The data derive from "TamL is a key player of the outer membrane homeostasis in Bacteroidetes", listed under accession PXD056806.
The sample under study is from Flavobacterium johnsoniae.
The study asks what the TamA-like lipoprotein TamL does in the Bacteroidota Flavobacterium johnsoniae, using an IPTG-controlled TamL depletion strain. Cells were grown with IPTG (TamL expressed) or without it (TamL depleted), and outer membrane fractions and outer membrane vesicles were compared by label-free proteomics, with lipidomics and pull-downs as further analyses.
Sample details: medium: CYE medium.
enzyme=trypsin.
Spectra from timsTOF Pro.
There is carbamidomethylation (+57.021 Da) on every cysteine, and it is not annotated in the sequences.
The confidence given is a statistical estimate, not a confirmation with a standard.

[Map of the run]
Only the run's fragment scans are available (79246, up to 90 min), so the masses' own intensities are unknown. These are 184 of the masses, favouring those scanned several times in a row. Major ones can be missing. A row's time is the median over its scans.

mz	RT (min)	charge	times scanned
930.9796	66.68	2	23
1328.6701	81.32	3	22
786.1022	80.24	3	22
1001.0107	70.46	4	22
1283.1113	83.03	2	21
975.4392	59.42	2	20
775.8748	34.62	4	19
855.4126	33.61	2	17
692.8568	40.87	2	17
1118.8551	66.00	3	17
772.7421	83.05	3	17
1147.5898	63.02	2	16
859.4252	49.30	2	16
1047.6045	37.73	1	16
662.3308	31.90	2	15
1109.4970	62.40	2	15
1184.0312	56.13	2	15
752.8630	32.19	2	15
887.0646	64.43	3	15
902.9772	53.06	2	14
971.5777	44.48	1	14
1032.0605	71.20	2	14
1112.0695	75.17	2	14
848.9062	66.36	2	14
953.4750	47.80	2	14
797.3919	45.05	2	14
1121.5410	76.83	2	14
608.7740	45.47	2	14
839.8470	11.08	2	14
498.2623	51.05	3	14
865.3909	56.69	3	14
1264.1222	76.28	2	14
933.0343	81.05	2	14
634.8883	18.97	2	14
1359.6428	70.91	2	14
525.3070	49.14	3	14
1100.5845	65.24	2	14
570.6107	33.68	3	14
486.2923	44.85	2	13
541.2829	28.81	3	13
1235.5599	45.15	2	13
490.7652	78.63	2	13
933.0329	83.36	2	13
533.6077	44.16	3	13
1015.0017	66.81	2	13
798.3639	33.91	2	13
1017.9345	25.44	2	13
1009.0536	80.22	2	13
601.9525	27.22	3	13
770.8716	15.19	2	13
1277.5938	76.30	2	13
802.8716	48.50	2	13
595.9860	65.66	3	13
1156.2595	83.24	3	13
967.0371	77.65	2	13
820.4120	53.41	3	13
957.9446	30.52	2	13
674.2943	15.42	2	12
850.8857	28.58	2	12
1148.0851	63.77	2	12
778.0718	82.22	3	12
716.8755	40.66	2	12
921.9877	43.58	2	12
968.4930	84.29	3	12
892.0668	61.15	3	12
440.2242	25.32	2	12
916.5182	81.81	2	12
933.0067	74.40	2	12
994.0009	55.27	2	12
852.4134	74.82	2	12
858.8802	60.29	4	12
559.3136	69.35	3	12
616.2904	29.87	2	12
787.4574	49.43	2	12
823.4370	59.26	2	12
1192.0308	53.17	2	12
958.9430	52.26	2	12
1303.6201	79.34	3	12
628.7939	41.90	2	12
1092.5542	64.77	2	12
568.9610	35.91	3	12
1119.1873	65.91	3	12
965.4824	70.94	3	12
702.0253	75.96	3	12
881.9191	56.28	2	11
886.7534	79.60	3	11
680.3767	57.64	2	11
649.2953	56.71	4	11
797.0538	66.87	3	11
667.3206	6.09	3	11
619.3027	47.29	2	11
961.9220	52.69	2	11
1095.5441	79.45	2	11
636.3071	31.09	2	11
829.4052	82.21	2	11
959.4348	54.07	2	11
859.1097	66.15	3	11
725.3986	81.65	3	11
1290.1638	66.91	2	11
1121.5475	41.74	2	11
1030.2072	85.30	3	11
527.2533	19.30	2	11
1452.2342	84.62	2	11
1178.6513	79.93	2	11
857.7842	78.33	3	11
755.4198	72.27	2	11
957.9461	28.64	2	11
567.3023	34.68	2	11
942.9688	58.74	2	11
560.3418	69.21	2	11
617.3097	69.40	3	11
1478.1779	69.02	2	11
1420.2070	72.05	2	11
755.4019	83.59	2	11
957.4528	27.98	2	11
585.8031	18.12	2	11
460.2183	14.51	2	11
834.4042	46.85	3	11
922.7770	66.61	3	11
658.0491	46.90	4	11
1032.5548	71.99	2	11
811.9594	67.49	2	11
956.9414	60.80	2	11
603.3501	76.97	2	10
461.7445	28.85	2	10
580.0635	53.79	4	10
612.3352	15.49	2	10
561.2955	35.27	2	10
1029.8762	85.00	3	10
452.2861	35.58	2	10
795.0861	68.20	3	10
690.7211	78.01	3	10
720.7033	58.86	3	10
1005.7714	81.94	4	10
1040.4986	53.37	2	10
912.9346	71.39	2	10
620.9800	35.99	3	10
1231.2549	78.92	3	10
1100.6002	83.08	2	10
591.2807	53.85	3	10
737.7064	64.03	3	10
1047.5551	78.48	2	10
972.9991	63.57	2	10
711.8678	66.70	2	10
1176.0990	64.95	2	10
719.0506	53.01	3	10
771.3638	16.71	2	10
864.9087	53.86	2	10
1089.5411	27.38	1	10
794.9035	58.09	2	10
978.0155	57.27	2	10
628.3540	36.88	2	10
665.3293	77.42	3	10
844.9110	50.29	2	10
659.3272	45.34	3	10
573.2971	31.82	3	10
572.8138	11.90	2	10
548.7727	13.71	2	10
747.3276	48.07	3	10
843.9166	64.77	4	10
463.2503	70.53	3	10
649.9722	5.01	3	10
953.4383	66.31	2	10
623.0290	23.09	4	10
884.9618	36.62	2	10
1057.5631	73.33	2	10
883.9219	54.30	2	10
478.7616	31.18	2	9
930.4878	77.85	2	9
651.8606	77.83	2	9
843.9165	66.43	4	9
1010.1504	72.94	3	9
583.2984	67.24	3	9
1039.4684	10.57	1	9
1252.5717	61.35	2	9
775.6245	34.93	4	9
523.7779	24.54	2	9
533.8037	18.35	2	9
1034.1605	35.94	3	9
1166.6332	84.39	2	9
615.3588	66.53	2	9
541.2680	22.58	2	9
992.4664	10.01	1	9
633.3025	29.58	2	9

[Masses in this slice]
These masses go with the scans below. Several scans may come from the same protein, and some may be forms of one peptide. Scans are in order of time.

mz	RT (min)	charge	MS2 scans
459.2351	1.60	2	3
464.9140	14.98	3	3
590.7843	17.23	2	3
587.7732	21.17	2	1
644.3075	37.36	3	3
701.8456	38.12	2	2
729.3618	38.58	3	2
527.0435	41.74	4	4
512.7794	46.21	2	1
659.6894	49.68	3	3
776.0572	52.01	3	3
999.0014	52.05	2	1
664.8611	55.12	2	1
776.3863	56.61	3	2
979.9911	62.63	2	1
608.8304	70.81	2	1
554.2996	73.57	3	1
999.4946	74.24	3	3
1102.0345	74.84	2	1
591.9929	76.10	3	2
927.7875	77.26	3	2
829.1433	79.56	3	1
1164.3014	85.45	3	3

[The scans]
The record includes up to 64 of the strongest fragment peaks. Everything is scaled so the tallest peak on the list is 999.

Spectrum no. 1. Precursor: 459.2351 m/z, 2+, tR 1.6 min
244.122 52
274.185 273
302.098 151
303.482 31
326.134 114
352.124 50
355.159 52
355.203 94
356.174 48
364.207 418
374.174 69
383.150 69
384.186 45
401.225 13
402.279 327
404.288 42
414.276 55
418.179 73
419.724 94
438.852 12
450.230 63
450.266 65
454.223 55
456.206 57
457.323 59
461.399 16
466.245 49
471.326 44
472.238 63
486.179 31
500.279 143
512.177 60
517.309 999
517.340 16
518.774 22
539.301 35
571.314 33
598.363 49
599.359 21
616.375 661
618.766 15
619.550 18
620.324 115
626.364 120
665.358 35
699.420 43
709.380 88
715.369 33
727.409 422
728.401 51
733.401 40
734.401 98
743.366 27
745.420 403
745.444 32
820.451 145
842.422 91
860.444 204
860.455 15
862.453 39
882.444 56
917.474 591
Ions assigned: 274.19 is y2, 302.10 is b3, 364.21 is y6-18^2+, 383.15 is b4-18, 402.28 is y3, 450.23 is precursor-18^2+, 472.24 is int EVDK, 500.28 is y4-17, 517.31 is y4, 598.36 is y5-18, 599.36 is y5-17, 616.38 is y5, 727.41 is y6-18, 728.40 is y6-17, 743.37 is b7, 745.42 is y6, 842.42 is y7-18, 860.44 is y7
Proposed peptide: GDEVDKVR
Certainty: very high

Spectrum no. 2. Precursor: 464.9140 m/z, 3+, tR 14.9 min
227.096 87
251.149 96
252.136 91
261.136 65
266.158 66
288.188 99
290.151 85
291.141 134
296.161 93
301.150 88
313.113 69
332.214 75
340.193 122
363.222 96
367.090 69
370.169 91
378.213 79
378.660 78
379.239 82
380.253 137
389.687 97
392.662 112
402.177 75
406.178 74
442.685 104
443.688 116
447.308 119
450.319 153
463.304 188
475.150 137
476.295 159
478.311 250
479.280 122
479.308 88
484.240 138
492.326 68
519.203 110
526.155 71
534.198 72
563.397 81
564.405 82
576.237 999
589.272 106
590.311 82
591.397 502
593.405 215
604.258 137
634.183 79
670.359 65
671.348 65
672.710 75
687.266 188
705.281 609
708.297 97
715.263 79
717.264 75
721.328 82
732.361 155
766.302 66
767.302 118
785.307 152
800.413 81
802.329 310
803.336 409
Ions assigned: 266.16 is b2, 290.15 is y2, 379.24 is b3, 392.66 is y7-18^2+, 450.32 is a4, 463.30 is int HIVL, 478.31 is b4, 563.40 is a5, 576.24 is y5, 591.40 is b5, 687.27 is y6-18, 705.28 is y6, 785.31 is y7-17, 802.33 is y7
Proposed peptide: KHIVLPEGNDDR
Certainty: very high

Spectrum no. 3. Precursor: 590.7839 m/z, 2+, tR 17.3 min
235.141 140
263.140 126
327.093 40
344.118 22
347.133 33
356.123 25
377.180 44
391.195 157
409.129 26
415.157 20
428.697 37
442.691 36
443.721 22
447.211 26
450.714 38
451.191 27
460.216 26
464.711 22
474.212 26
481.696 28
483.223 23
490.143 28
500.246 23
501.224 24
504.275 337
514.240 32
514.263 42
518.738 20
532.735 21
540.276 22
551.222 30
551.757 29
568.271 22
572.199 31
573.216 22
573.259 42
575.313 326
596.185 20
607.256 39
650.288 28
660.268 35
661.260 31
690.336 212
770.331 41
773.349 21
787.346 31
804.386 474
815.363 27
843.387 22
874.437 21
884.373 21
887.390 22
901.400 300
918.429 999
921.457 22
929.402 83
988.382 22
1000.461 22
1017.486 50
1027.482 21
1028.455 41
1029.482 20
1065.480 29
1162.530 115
Ions assigned: 235.14 is a2, 263.14 is b2, 344.12 is int NND, 377.18 is b3, 391.20 is y3, 415.16 is int NNDA, 450.71 is y8-18^2+, 500.25 is y9-18^2+, 504.28 is y4, 575.31 is y5, 660.27 is b6-17, 690.34 is y6, 773.35 is b7-17, 787.35 is y7-17, 804.39 is y7, 901.40 is y8-17, 918.43 is y8, 1000.46 is y9-17, 1017.49 is y9
Proposed peptide: YVNNDALSER
Certainty: very high

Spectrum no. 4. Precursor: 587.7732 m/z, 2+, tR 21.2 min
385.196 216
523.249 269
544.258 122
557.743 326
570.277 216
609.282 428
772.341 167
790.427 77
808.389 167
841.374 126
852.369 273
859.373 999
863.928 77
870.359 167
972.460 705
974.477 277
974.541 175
Ions assigned: 385.20 is b4-18, 609.28 is y7, 772.34 is y8, 841.37 is y9-18, 859.37 is y9, 972.46 is y10
Proposed peptide: AMLSYSSGSSGK
Certainty: high

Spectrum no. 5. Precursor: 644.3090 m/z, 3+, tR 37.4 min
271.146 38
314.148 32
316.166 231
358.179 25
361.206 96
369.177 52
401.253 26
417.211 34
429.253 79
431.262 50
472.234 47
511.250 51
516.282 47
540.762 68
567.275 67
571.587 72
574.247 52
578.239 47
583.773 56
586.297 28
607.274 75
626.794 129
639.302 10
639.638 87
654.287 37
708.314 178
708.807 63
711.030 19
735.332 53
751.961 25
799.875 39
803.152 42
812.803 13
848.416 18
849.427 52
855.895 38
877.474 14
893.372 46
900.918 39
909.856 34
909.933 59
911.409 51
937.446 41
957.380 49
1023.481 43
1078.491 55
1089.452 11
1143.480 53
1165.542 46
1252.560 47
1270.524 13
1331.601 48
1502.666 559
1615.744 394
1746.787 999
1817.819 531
Ions assigned: 316.17 is b3, 361.21 is y3, 429.25 is b4, 472.23 is y4-18, 511.25 is y10^2+, 516.28 is b5, 626.79 is y13^2+, 708.31 is y14^2+, 799.88 is y16-17^2+, 900.92 is y18-17^2+, 1078.49 is y11, 1165.54 is y12, 1252.56 is y13, 1502.67 is y15, 1615.74 is y16, 1746.79 is y17, 1817.82 is y18
Proposed peptide: IAMLSYSSGSSGKGDEVDK
Certainty: very high

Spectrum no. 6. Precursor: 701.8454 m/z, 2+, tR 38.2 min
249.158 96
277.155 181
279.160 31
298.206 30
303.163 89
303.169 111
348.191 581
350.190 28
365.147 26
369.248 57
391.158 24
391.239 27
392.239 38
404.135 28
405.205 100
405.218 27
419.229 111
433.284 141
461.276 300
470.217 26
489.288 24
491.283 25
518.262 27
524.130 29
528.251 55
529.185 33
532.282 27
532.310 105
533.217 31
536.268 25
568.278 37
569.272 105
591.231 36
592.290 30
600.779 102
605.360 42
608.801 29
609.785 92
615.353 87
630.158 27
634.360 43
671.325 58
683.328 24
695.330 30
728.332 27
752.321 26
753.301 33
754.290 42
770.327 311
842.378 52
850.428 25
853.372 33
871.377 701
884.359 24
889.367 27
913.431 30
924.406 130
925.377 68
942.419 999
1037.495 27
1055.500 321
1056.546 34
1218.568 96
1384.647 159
Ions assigned: 249.16 is int IY-28, 277.16 is int IY, 348.19 is b3, 365.15 is int YNS, 405.21 is y4, 433.28 is a4, 461.28 is b4, 528.25 is y10^2+, 532.31 is b5, 568.28 is y5, 600.78 is y11-18^2+, 609.79 is y11^2+, 615.35 is b6-18, 752.32 is y7-18, 753.30 is y7-17, 770.33 is y7, 853.37 is y8-18, 871.38 is y8, 924.41 is y9-18, 925.38 is y9-17, 942.42 is y9, 1037.50 is y10-18, 1055.50 is y10, 1218.57 is y11
Proposed peptide: AIYIATSDYNSGK
Certainty: very high

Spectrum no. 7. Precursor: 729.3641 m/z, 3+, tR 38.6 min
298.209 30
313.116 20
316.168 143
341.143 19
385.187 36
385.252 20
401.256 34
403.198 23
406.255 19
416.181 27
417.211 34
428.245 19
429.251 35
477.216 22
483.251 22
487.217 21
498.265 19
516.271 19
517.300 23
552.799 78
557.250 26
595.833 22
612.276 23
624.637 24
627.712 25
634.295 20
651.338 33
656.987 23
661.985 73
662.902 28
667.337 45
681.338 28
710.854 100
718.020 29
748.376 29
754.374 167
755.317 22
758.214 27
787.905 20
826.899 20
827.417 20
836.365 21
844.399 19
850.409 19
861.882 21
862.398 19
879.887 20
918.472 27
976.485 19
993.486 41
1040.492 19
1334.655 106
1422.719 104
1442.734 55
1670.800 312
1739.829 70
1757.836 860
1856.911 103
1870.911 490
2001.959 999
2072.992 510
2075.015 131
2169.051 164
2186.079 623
Against scan 5, this peptide measures about 255.17 Da heavier. Shared peaks include scan 5's b3 and b4. Moved by the same mass, divided by the ion's charge: that scan's y13^2+ to 754.37 (y15^2+ here), y15 to 1757.84 (y17 here), y16 to 1870.91 (y18 here), y17 to 2001.96 (y19 here), y18 to 2072.99 (y20 here).
Ions assigned: 316.17 is b3, 385.25 is y3-17, 401.26 is a4, 403.20 is int AMLS, 429.25 is b4, 498.27 is b5-18, 517.30 is y4, 667.34 is y13^2+, 710.85 is y14^2+, 748.38 is b7-18, 754.37 is y15^2+, 826.90 is y16-18^2+, 1670.80 is y16, 1739.83 is y17-18, 1757.84 is y17, 1870.91 is y18, 2001.96 is y19, 2072.99 is y20, 2186.08 is precursor
Proposed peptide: IAMLSYSSGSSGKGDEVDKVR
Certainty: high

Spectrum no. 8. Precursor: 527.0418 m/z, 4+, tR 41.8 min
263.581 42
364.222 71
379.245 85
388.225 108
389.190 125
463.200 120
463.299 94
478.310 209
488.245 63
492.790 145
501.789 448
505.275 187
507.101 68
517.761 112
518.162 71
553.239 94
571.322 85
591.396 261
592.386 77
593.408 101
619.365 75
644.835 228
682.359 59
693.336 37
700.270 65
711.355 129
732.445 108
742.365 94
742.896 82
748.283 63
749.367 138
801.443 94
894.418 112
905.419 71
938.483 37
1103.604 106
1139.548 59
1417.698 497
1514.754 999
Relative to scan 2, the neutral mass is about 712.42 Da heavier. Recurring here: that scan's b3, b4 and b5. Moved by the same mass: scan 2's y6 to 1417.70 (y13 here), y7 to 1514.75 (y14 here).
Ions assigned: 379.25 is b3, 478.31 is b4, 488.25 is y5-17, 492.79 is y9-18^2+, 501.79 is y9^2+, 505.28 is y5, 591.40 is b5, 644.84 is y12^2+, 749.37 is y14-17^2+, 1103.60 is b10, 1417.70 is y13, 1514.75 is y14
Proposed peptide: KHIVLPEGNDDRIITAASR
Certainty: high

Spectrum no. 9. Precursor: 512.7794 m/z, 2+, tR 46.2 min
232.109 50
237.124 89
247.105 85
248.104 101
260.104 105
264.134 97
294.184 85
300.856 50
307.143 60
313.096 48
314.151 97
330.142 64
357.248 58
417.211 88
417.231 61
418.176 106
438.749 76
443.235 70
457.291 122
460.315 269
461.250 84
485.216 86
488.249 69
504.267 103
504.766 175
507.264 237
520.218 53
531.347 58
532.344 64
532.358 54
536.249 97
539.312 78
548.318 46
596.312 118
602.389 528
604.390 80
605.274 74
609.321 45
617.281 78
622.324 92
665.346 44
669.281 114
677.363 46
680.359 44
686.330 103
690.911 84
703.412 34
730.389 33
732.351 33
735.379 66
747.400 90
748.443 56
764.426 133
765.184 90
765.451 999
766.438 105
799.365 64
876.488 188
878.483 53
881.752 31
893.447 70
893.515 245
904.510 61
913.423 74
Ions assigned: 232.11 is a2, 260.10 is b2, 438.75 is y8-17^2+, 460.32 is y4, 504.27 is precursor-17^2+, 531.35 is y5, 602.39 is y6, 765.45 is y7, 876.49 is y8-17, 893.52 is y8
Proposed peptide: MQYAASLIK
Certainty: very high

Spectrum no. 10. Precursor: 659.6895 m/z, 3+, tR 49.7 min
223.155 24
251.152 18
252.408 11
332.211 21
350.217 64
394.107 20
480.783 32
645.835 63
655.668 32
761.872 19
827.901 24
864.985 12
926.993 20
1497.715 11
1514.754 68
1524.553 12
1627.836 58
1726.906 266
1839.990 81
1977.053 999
Relative to scan 8, this peptide measures about 128.09 Da lighter. Recurring here: that scan's y14. Moved by the same mass: scan 8's b3 to 251.15 (b2 here), b4 to 350.22 (b3 here).
Ions assigned: 223.16 is a2, 251.15 is b2, 332.21 is b3-18, 350.22 is b3, 1497.72 is y14-17, 1514.75 is y14, 1627.84 is y15, 1726.91 is y16, 1839.99 is y17, 1977.05 is precursor
Proposed peptide: HIVLPEGNDDRIITAASR
Certainty: low

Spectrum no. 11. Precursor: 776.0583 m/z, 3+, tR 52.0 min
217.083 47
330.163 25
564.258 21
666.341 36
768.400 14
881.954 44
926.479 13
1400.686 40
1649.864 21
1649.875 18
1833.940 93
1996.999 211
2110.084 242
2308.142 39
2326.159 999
Ions assigned: 217.08 is b2, 330.16 is b3, 564.26 is b5, 666.34 is y17^3+, 881.95 is y15^2+, 926.48 is y8, 1400.69 is b12, 1833.94 is y16, 1997.00 is y17, 2110.08 is y18, 2326.16 is precursor
Proposed peptide: SEIYANNTHKIETSITTFEK
Certainty: high

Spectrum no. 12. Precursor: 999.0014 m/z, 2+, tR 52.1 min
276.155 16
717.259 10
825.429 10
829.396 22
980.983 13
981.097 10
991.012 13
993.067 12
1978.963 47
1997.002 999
Ions assigned: 276.16 is y2, 825.43 is y7, 829.40 is b7, 1997.00 is precursor
Proposed peptide: YANNTHKIETSITTFEK
Certainty: low

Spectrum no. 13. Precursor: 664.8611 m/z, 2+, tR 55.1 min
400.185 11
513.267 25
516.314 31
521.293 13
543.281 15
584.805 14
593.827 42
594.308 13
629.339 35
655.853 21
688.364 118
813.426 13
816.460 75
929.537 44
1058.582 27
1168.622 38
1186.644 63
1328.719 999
Ions assigned: -
Proposed peptide: unassigned

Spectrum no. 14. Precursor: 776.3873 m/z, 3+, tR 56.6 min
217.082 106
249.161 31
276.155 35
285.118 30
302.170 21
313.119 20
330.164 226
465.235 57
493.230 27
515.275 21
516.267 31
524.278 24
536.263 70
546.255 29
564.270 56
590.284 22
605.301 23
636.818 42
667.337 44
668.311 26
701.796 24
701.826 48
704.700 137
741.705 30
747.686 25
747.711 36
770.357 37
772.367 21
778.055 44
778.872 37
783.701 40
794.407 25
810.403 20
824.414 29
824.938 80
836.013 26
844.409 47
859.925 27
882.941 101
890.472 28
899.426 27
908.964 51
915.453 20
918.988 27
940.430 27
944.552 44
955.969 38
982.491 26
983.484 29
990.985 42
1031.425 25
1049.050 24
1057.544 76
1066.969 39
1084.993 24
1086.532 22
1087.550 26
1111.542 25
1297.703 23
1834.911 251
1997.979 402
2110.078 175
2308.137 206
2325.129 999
Compared with scan 11, this peptide measures about 0.99 Da heavier. Shared peaks include that scan's b2, b3 and b5. Moved by the same mass: that scan's y16 to 1834.91, y17 to 1997.98.
Ions assigned: 217.08 is b2, 276.16 is y2, 302.17 is a3, 330.16 is b3, 465.24 is a4, 493.23 is b4, 524.28 is y4, 546.26 is b5-18, 564.27 is b5, 636.82 is b11^2+, 824.94 is y14^2+, 908.96 is y16-18^2+, 990.99 is y17-17^2+, 1031.43 is b9, 1111.54 is y19-18^2+, 1834.91 is y16, 1997.98 is y17
Proposed peptide: SEIYAN(+0.98)NTHKIETSITTFEK
Certainty: moderate
Competing matches: SEIYANN(+0.98)THKIETSITTFEK - very low
Same sequence; the site is what is uncertain.

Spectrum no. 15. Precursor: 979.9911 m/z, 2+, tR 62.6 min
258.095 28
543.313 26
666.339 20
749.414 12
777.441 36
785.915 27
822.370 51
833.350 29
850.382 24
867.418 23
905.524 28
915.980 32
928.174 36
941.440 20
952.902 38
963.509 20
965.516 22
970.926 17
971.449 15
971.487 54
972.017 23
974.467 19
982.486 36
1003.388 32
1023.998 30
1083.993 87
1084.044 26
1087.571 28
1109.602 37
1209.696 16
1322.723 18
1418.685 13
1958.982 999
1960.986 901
Ions assigned: 749.41 is y6, 785.92 is y13^2+, 833.35 is b7-17, 850.38 is b7, 905.52 is y7, 971.49 is precursor-17^2+, 1109.60 is y9, 1322.72 is y11, 1958.98 is precursor
Proposed peptide: EQMFTNVGFRPYTIQK
Certainty: high

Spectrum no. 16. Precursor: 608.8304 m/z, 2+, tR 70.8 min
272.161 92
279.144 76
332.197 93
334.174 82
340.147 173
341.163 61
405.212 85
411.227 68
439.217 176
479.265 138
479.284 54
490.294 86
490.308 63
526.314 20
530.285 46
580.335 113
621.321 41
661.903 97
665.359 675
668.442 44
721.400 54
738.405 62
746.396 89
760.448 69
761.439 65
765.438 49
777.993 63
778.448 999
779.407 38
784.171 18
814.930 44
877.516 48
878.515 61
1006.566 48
Ions assigned: 332.20 is y3, 340.15 is b3, 405.21 is int SVFA, 411.23 is a4, 439.22 is b4, 479.27 is y4, 621.32 is b6-18, 665.36 is y6, 738.41 is b7, 760.45 is y7-18, 778.45 is y7, 877.52 is y8, 1006.57 is y9
Proposed peptide: (-18.01)-EVEVLSVFANK
Certainty: moderate

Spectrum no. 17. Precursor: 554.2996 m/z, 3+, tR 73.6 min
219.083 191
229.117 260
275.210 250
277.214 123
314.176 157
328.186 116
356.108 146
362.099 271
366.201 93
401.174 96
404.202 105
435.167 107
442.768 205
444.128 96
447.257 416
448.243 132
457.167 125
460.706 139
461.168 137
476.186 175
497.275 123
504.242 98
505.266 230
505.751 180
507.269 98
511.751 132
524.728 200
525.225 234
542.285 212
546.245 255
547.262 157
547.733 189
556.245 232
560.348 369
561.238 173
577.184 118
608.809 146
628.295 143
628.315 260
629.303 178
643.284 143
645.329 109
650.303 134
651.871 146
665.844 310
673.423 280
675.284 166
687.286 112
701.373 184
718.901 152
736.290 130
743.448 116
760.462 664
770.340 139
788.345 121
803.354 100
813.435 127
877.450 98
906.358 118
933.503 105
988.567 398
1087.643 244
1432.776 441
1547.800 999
Ions assigned: 229.12 is b2, 275.21 is y2, 328.19 is int VDI, 362.10 is int DMD, 447.26 is y4, 457.17 is b4-18, 461.17 is int DMDV, 556.25 is b5-18, 560.35 is y5, 673.42 is y6, 760.46 is y7, 770.34 is b7-18, 788.35 is b7, 988.57 is y9, 1087.64 is y10, 1432.78 is y13, 1547.80 is y14
Proposed peptide: LDMDVVDISIIGDKK
Certainty: very high

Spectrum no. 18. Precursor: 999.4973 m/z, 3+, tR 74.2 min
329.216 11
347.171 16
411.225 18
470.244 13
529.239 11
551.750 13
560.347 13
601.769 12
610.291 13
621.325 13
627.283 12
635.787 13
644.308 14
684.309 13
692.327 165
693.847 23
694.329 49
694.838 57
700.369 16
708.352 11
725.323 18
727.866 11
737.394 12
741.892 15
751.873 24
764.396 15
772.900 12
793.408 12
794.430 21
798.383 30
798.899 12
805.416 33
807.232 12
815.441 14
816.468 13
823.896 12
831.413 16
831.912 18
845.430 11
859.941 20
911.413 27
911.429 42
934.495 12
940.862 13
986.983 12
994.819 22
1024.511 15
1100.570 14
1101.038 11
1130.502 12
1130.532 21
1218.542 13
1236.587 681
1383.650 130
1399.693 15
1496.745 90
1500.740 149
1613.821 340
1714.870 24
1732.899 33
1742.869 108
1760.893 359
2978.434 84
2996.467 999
Ions assigned: 347.17 is b3, 411.23 is y3, 610.29 is y11-17^2+, 635.79 is b13-18^2+, 692.33 is y12^2+, 694.33 is b14^2+, 798.90 is b16-17^2+, 805.42 is y14^2+, 911.43 is y8, 986.98 is b19^2+, 1024.51 is y9, 1100.57 is b21^2+, 1130.50 is b11, 1236.59 is y11, 1383.65 is y12, 1496.75 is y13, 1500.74 is b15, 1613.82 is b16, 1732.90 is a17, 1742.87 is b17-18, 1760.89 is b17, 2996.47 is precursor
Proposed peptide: SKMPDSEVAGQASVLIFPDLNTGNNTYK
Certainty: high

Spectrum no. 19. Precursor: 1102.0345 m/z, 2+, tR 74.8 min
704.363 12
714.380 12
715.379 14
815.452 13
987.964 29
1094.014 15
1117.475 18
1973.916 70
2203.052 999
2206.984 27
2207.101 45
Ions assigned: 714.38 is b7, 1117.48 is y8, 1973.92 is y17, 2203.05 is precursor
Proposed peptide: TKPNSSVVSSVFFMCLEDR
Certainty: low

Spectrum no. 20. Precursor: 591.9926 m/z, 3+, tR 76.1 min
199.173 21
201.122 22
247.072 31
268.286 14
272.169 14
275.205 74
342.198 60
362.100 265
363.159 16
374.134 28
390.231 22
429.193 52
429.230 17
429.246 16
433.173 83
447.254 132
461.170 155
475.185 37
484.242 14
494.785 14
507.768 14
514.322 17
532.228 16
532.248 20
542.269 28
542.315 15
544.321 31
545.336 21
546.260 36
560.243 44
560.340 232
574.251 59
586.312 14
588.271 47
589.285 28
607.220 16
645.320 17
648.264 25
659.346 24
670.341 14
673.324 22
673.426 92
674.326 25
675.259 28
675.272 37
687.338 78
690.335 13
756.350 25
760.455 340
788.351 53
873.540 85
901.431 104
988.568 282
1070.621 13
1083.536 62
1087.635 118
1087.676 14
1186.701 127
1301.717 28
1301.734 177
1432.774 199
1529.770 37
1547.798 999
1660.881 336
Relative to scan 17, this peptide measures about 113.08 Da heavier. Shared peaks include that scan's y4, y5, y6, y7, y9, y10, y13 and y14. Moved by the same mass: that scan's b2 to 342.20 (b3 here), b7 to 901.43 (b8 here).
Ions assigned: 201.12 is int IS, 247.07 is int DM, 275.21 is y2, 342.20 is b3, 362.10 is int DMD, 390.23 is y3, 429.25 is y4-18, 447.25 is y4, 461.17 is int DMDV, 475.19 is int LDMD, 494.79 is y9^2+, 544.32 is y10^2+, 560.34 is y5, 586.31 is precursor-17^3+, 588.27 is b5, 659.35 is a6, 673.43 is y6, 687.34 is b6, 760.46 is y7, 873.54 is y8, 901.43 is b8, 988.57 is y9, 1070.62 is y10-17, 1083.54 is b10-18, 1087.64 is y10, 1186.70 is y11, 1301.73 is y12, 1432.77 is y13, 1529.77 is y14-18, 1547.80 is y14, 1660.88 is y15
Proposed peptide: LLDMDVVDISIIGDKK
Certainty: very high

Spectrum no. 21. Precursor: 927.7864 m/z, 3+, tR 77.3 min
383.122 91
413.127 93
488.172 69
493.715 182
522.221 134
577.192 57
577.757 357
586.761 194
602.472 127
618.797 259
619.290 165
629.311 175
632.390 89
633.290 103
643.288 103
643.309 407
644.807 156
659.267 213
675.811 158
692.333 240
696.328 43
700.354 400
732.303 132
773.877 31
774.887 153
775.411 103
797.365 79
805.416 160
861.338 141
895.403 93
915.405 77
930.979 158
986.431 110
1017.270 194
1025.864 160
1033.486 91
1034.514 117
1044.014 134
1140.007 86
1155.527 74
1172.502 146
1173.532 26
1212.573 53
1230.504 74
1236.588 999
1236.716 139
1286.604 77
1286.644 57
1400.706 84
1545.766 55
Compared with scan 18, the neutral mass is about 215.13 Da lighter. Recurring here: that scan's y11, y12^2+ and y14^2+. Shifted by that mass: scan 18's b17 to 1545.77 (b15 here).
Ions assigned: 618.80 is y11^2+, 659.27 is b6, 692.33 is y12^2+, 696.33 is y6, 797.37 is y7, 805.42 is y14^2+, 915.41 is b9, 986.43 is b10, 1172.50 is b12, 1236.59 is y11, 1545.77 is b15
Proposed peptide: MPDSEVAGQASVLIFPDLNTGNNTYK
Certainty: high

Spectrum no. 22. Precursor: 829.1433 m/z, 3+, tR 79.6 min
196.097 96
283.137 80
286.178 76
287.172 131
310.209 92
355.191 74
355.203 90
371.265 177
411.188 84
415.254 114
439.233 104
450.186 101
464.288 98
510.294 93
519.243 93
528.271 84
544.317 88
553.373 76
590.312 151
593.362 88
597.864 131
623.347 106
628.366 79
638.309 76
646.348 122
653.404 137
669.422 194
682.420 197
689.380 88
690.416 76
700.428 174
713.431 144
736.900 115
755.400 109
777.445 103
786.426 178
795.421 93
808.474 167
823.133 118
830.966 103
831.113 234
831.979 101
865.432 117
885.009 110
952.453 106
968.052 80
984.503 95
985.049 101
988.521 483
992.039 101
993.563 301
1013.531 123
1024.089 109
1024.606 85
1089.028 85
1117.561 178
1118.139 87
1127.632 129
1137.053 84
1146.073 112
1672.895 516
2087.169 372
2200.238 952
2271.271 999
Ions assigned: 286.18 is b3, 415.25 is int LTSL, 590.31 is y5, 682.42 is b7-18, 689.38 is y6, 700.43 is b7, 736.90 is y13^2+, 777.45 is y14-18^2+, 786.43 is y14^2+, 823.13 is precursor-18^3+, 985.05 is y18-17^2+, 988.52 is y9, 993.56 is y18^2+, 1117.56 is y10, 1118.14 is b21-17^2+, 1127.63 is y21-17^2+, 1672.90 is y15, 2087.17 is y19, 2200.24 is y20, 2271.27 is y21
Proposed peptide: TLALTSLLTVNKLEGLEVENLSK
Certainty: very high

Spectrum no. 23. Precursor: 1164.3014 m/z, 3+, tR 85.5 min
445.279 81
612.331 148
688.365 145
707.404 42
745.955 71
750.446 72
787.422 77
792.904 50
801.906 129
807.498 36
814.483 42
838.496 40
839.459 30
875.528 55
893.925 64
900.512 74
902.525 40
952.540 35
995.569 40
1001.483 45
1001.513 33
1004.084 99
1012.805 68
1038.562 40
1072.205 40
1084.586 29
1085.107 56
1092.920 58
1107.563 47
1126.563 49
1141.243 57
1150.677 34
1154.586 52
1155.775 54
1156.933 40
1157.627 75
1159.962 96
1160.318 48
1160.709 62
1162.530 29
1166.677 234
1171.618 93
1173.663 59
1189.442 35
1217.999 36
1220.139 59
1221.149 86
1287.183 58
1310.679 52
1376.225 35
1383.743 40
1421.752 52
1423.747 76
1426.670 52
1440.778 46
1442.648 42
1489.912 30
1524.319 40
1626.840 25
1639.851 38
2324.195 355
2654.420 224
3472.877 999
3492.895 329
Ions assigned: 445.28 is y4, 612.33 is b6, 688.37 is y6, 707.40 is b7-18, 787.42 is y7, 838.50 is b8, 900.51 is y8, 952.54 is b9, 1001.51 is y18^2+, 1092.92 is y30^3+, 1154.59 is y21-17^2+, 1157.63 is y10, 1166.68 is b11, 1383.74 is y25^2+, 1489.91 is b14
Proposed peptide: TLPSNVLINTIPLISSLNNPTMQEIVNELNAK
Certainty: high

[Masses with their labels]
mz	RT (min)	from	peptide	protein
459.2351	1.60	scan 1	GDEVDKVR	Phosphate acetyltransferase (A0A1M5M4L0)
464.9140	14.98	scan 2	KHIVLPEGNDDR	Phosphate acetyltransferase (A0A1M5M4L0)
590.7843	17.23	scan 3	YVNNDALSER	Phosphate acetyltransferase (A0A1M5M4L0)
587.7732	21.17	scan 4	AMLSYSSGSSGK	Phosphate acetyltransferase (A0A1M5M4L0)
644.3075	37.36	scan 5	IAMLSYSSGSSGKGDEVDK	Phosphate acetyltransferase (A0A1M5M4L0)
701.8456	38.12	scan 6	AIYIATSDYNSGK	Phosphate acetyltransferase (A0A1M5M4L0)
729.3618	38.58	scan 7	IAMLSYSSGSSGKGDEVDKVR	Phosphate acetyltransferase (A0A1M5M4L0)
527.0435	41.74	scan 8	KHIVLPEGNDDRIITAASR	Phosphate acetyltransferase (A0A1M5M4L0)
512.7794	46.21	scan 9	MQYAASLIK	Xanthine dehydrogenase, molybdenum binding subunit apoprotein (A5FC64)
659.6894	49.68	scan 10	HIVLPEGNDDRIITAASR (uncertain)	Phosphate acetyltransferase (A0A1M5M4L0), if the peptide is right
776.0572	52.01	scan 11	SEIYANNTHKIETSITTFEK	Phosphate acetyltransferase (A0A1M5M4L0)
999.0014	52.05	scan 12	YANNTHKIETSITTFEK (uncertain)	Phosphate acetyltransferase (A0A1M5M4L0), if the peptide is right
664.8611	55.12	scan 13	no label	-
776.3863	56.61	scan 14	SEIYAN(+0.98)NTHKIETSITTFEK (site uncertain)	Phosphate acetyltransferase (A0A1M5M4L0)
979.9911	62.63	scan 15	EQMFTNVGFRPYTIQK	Xanthine dehydrogenase, molybdenum binding subunit apoprotein (A5FC64)
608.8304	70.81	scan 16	(-18.01)-EVEVLSVFANK (uncertain)	Phosphate acetyltransferase (A0A1M5M4L0), if the peptide is right
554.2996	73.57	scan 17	LDMDVVDISIIGDKK	Phosphate acetyltransferase (A0A1M5M4L0)
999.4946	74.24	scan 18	SKMPDSEVAGQASVLIFPDLNTGNNTYK	Phosphate acetyltransferase (A0A1M5M4L0)
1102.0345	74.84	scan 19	TKPNSSVVSSVFFMCLEDR (uncertain)	Phosphate acetyltransferase (A0A1M5M4L0), if the peptide is right
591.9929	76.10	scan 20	LLDMDVVDISIIGDKK	Phosphate acetyltransferase (A0A1M5M4L0)
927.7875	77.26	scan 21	MPDSEVAGQASVLIFPDLNTGNNTYK	Phosphate acetyltransferase (A0A1M5M4L0)
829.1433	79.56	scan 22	TLALTSLLTVNKLEGLEVENLSK	Xanthine dehydrogenase, molybdenum binding subunit apoprotein (A5FC64)
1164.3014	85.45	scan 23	TLPSNVLINTIPLISSLNNPTMQEIVNELNAK	Phosphate acetyltransferase (A0A1M5M4L0)

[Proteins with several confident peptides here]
- Scans 1, 2, 3, 4, 5, 6, 7, 8, 11, 14, 17, 18, 20, 21 and 23: 14 peptides of Phosphate acetyltransferase (SAMN05444388_10446, A0A1M5M4L0). These scans cover residues 4-16, 192-223, 330-359, 386-420, 570-590 and 622-649 of its 697 residues. Scans 10, 12, 16 and 19 may belong here too.
- Scans 9, 15 and 22: 3 peptides of Xanthine dehydrogenase, molybdenum binding subunit apoprotein (Fjoh_4200, A5FC64). These scans cover residues 114-122, 264-279 and 555-577 of its 733 residues.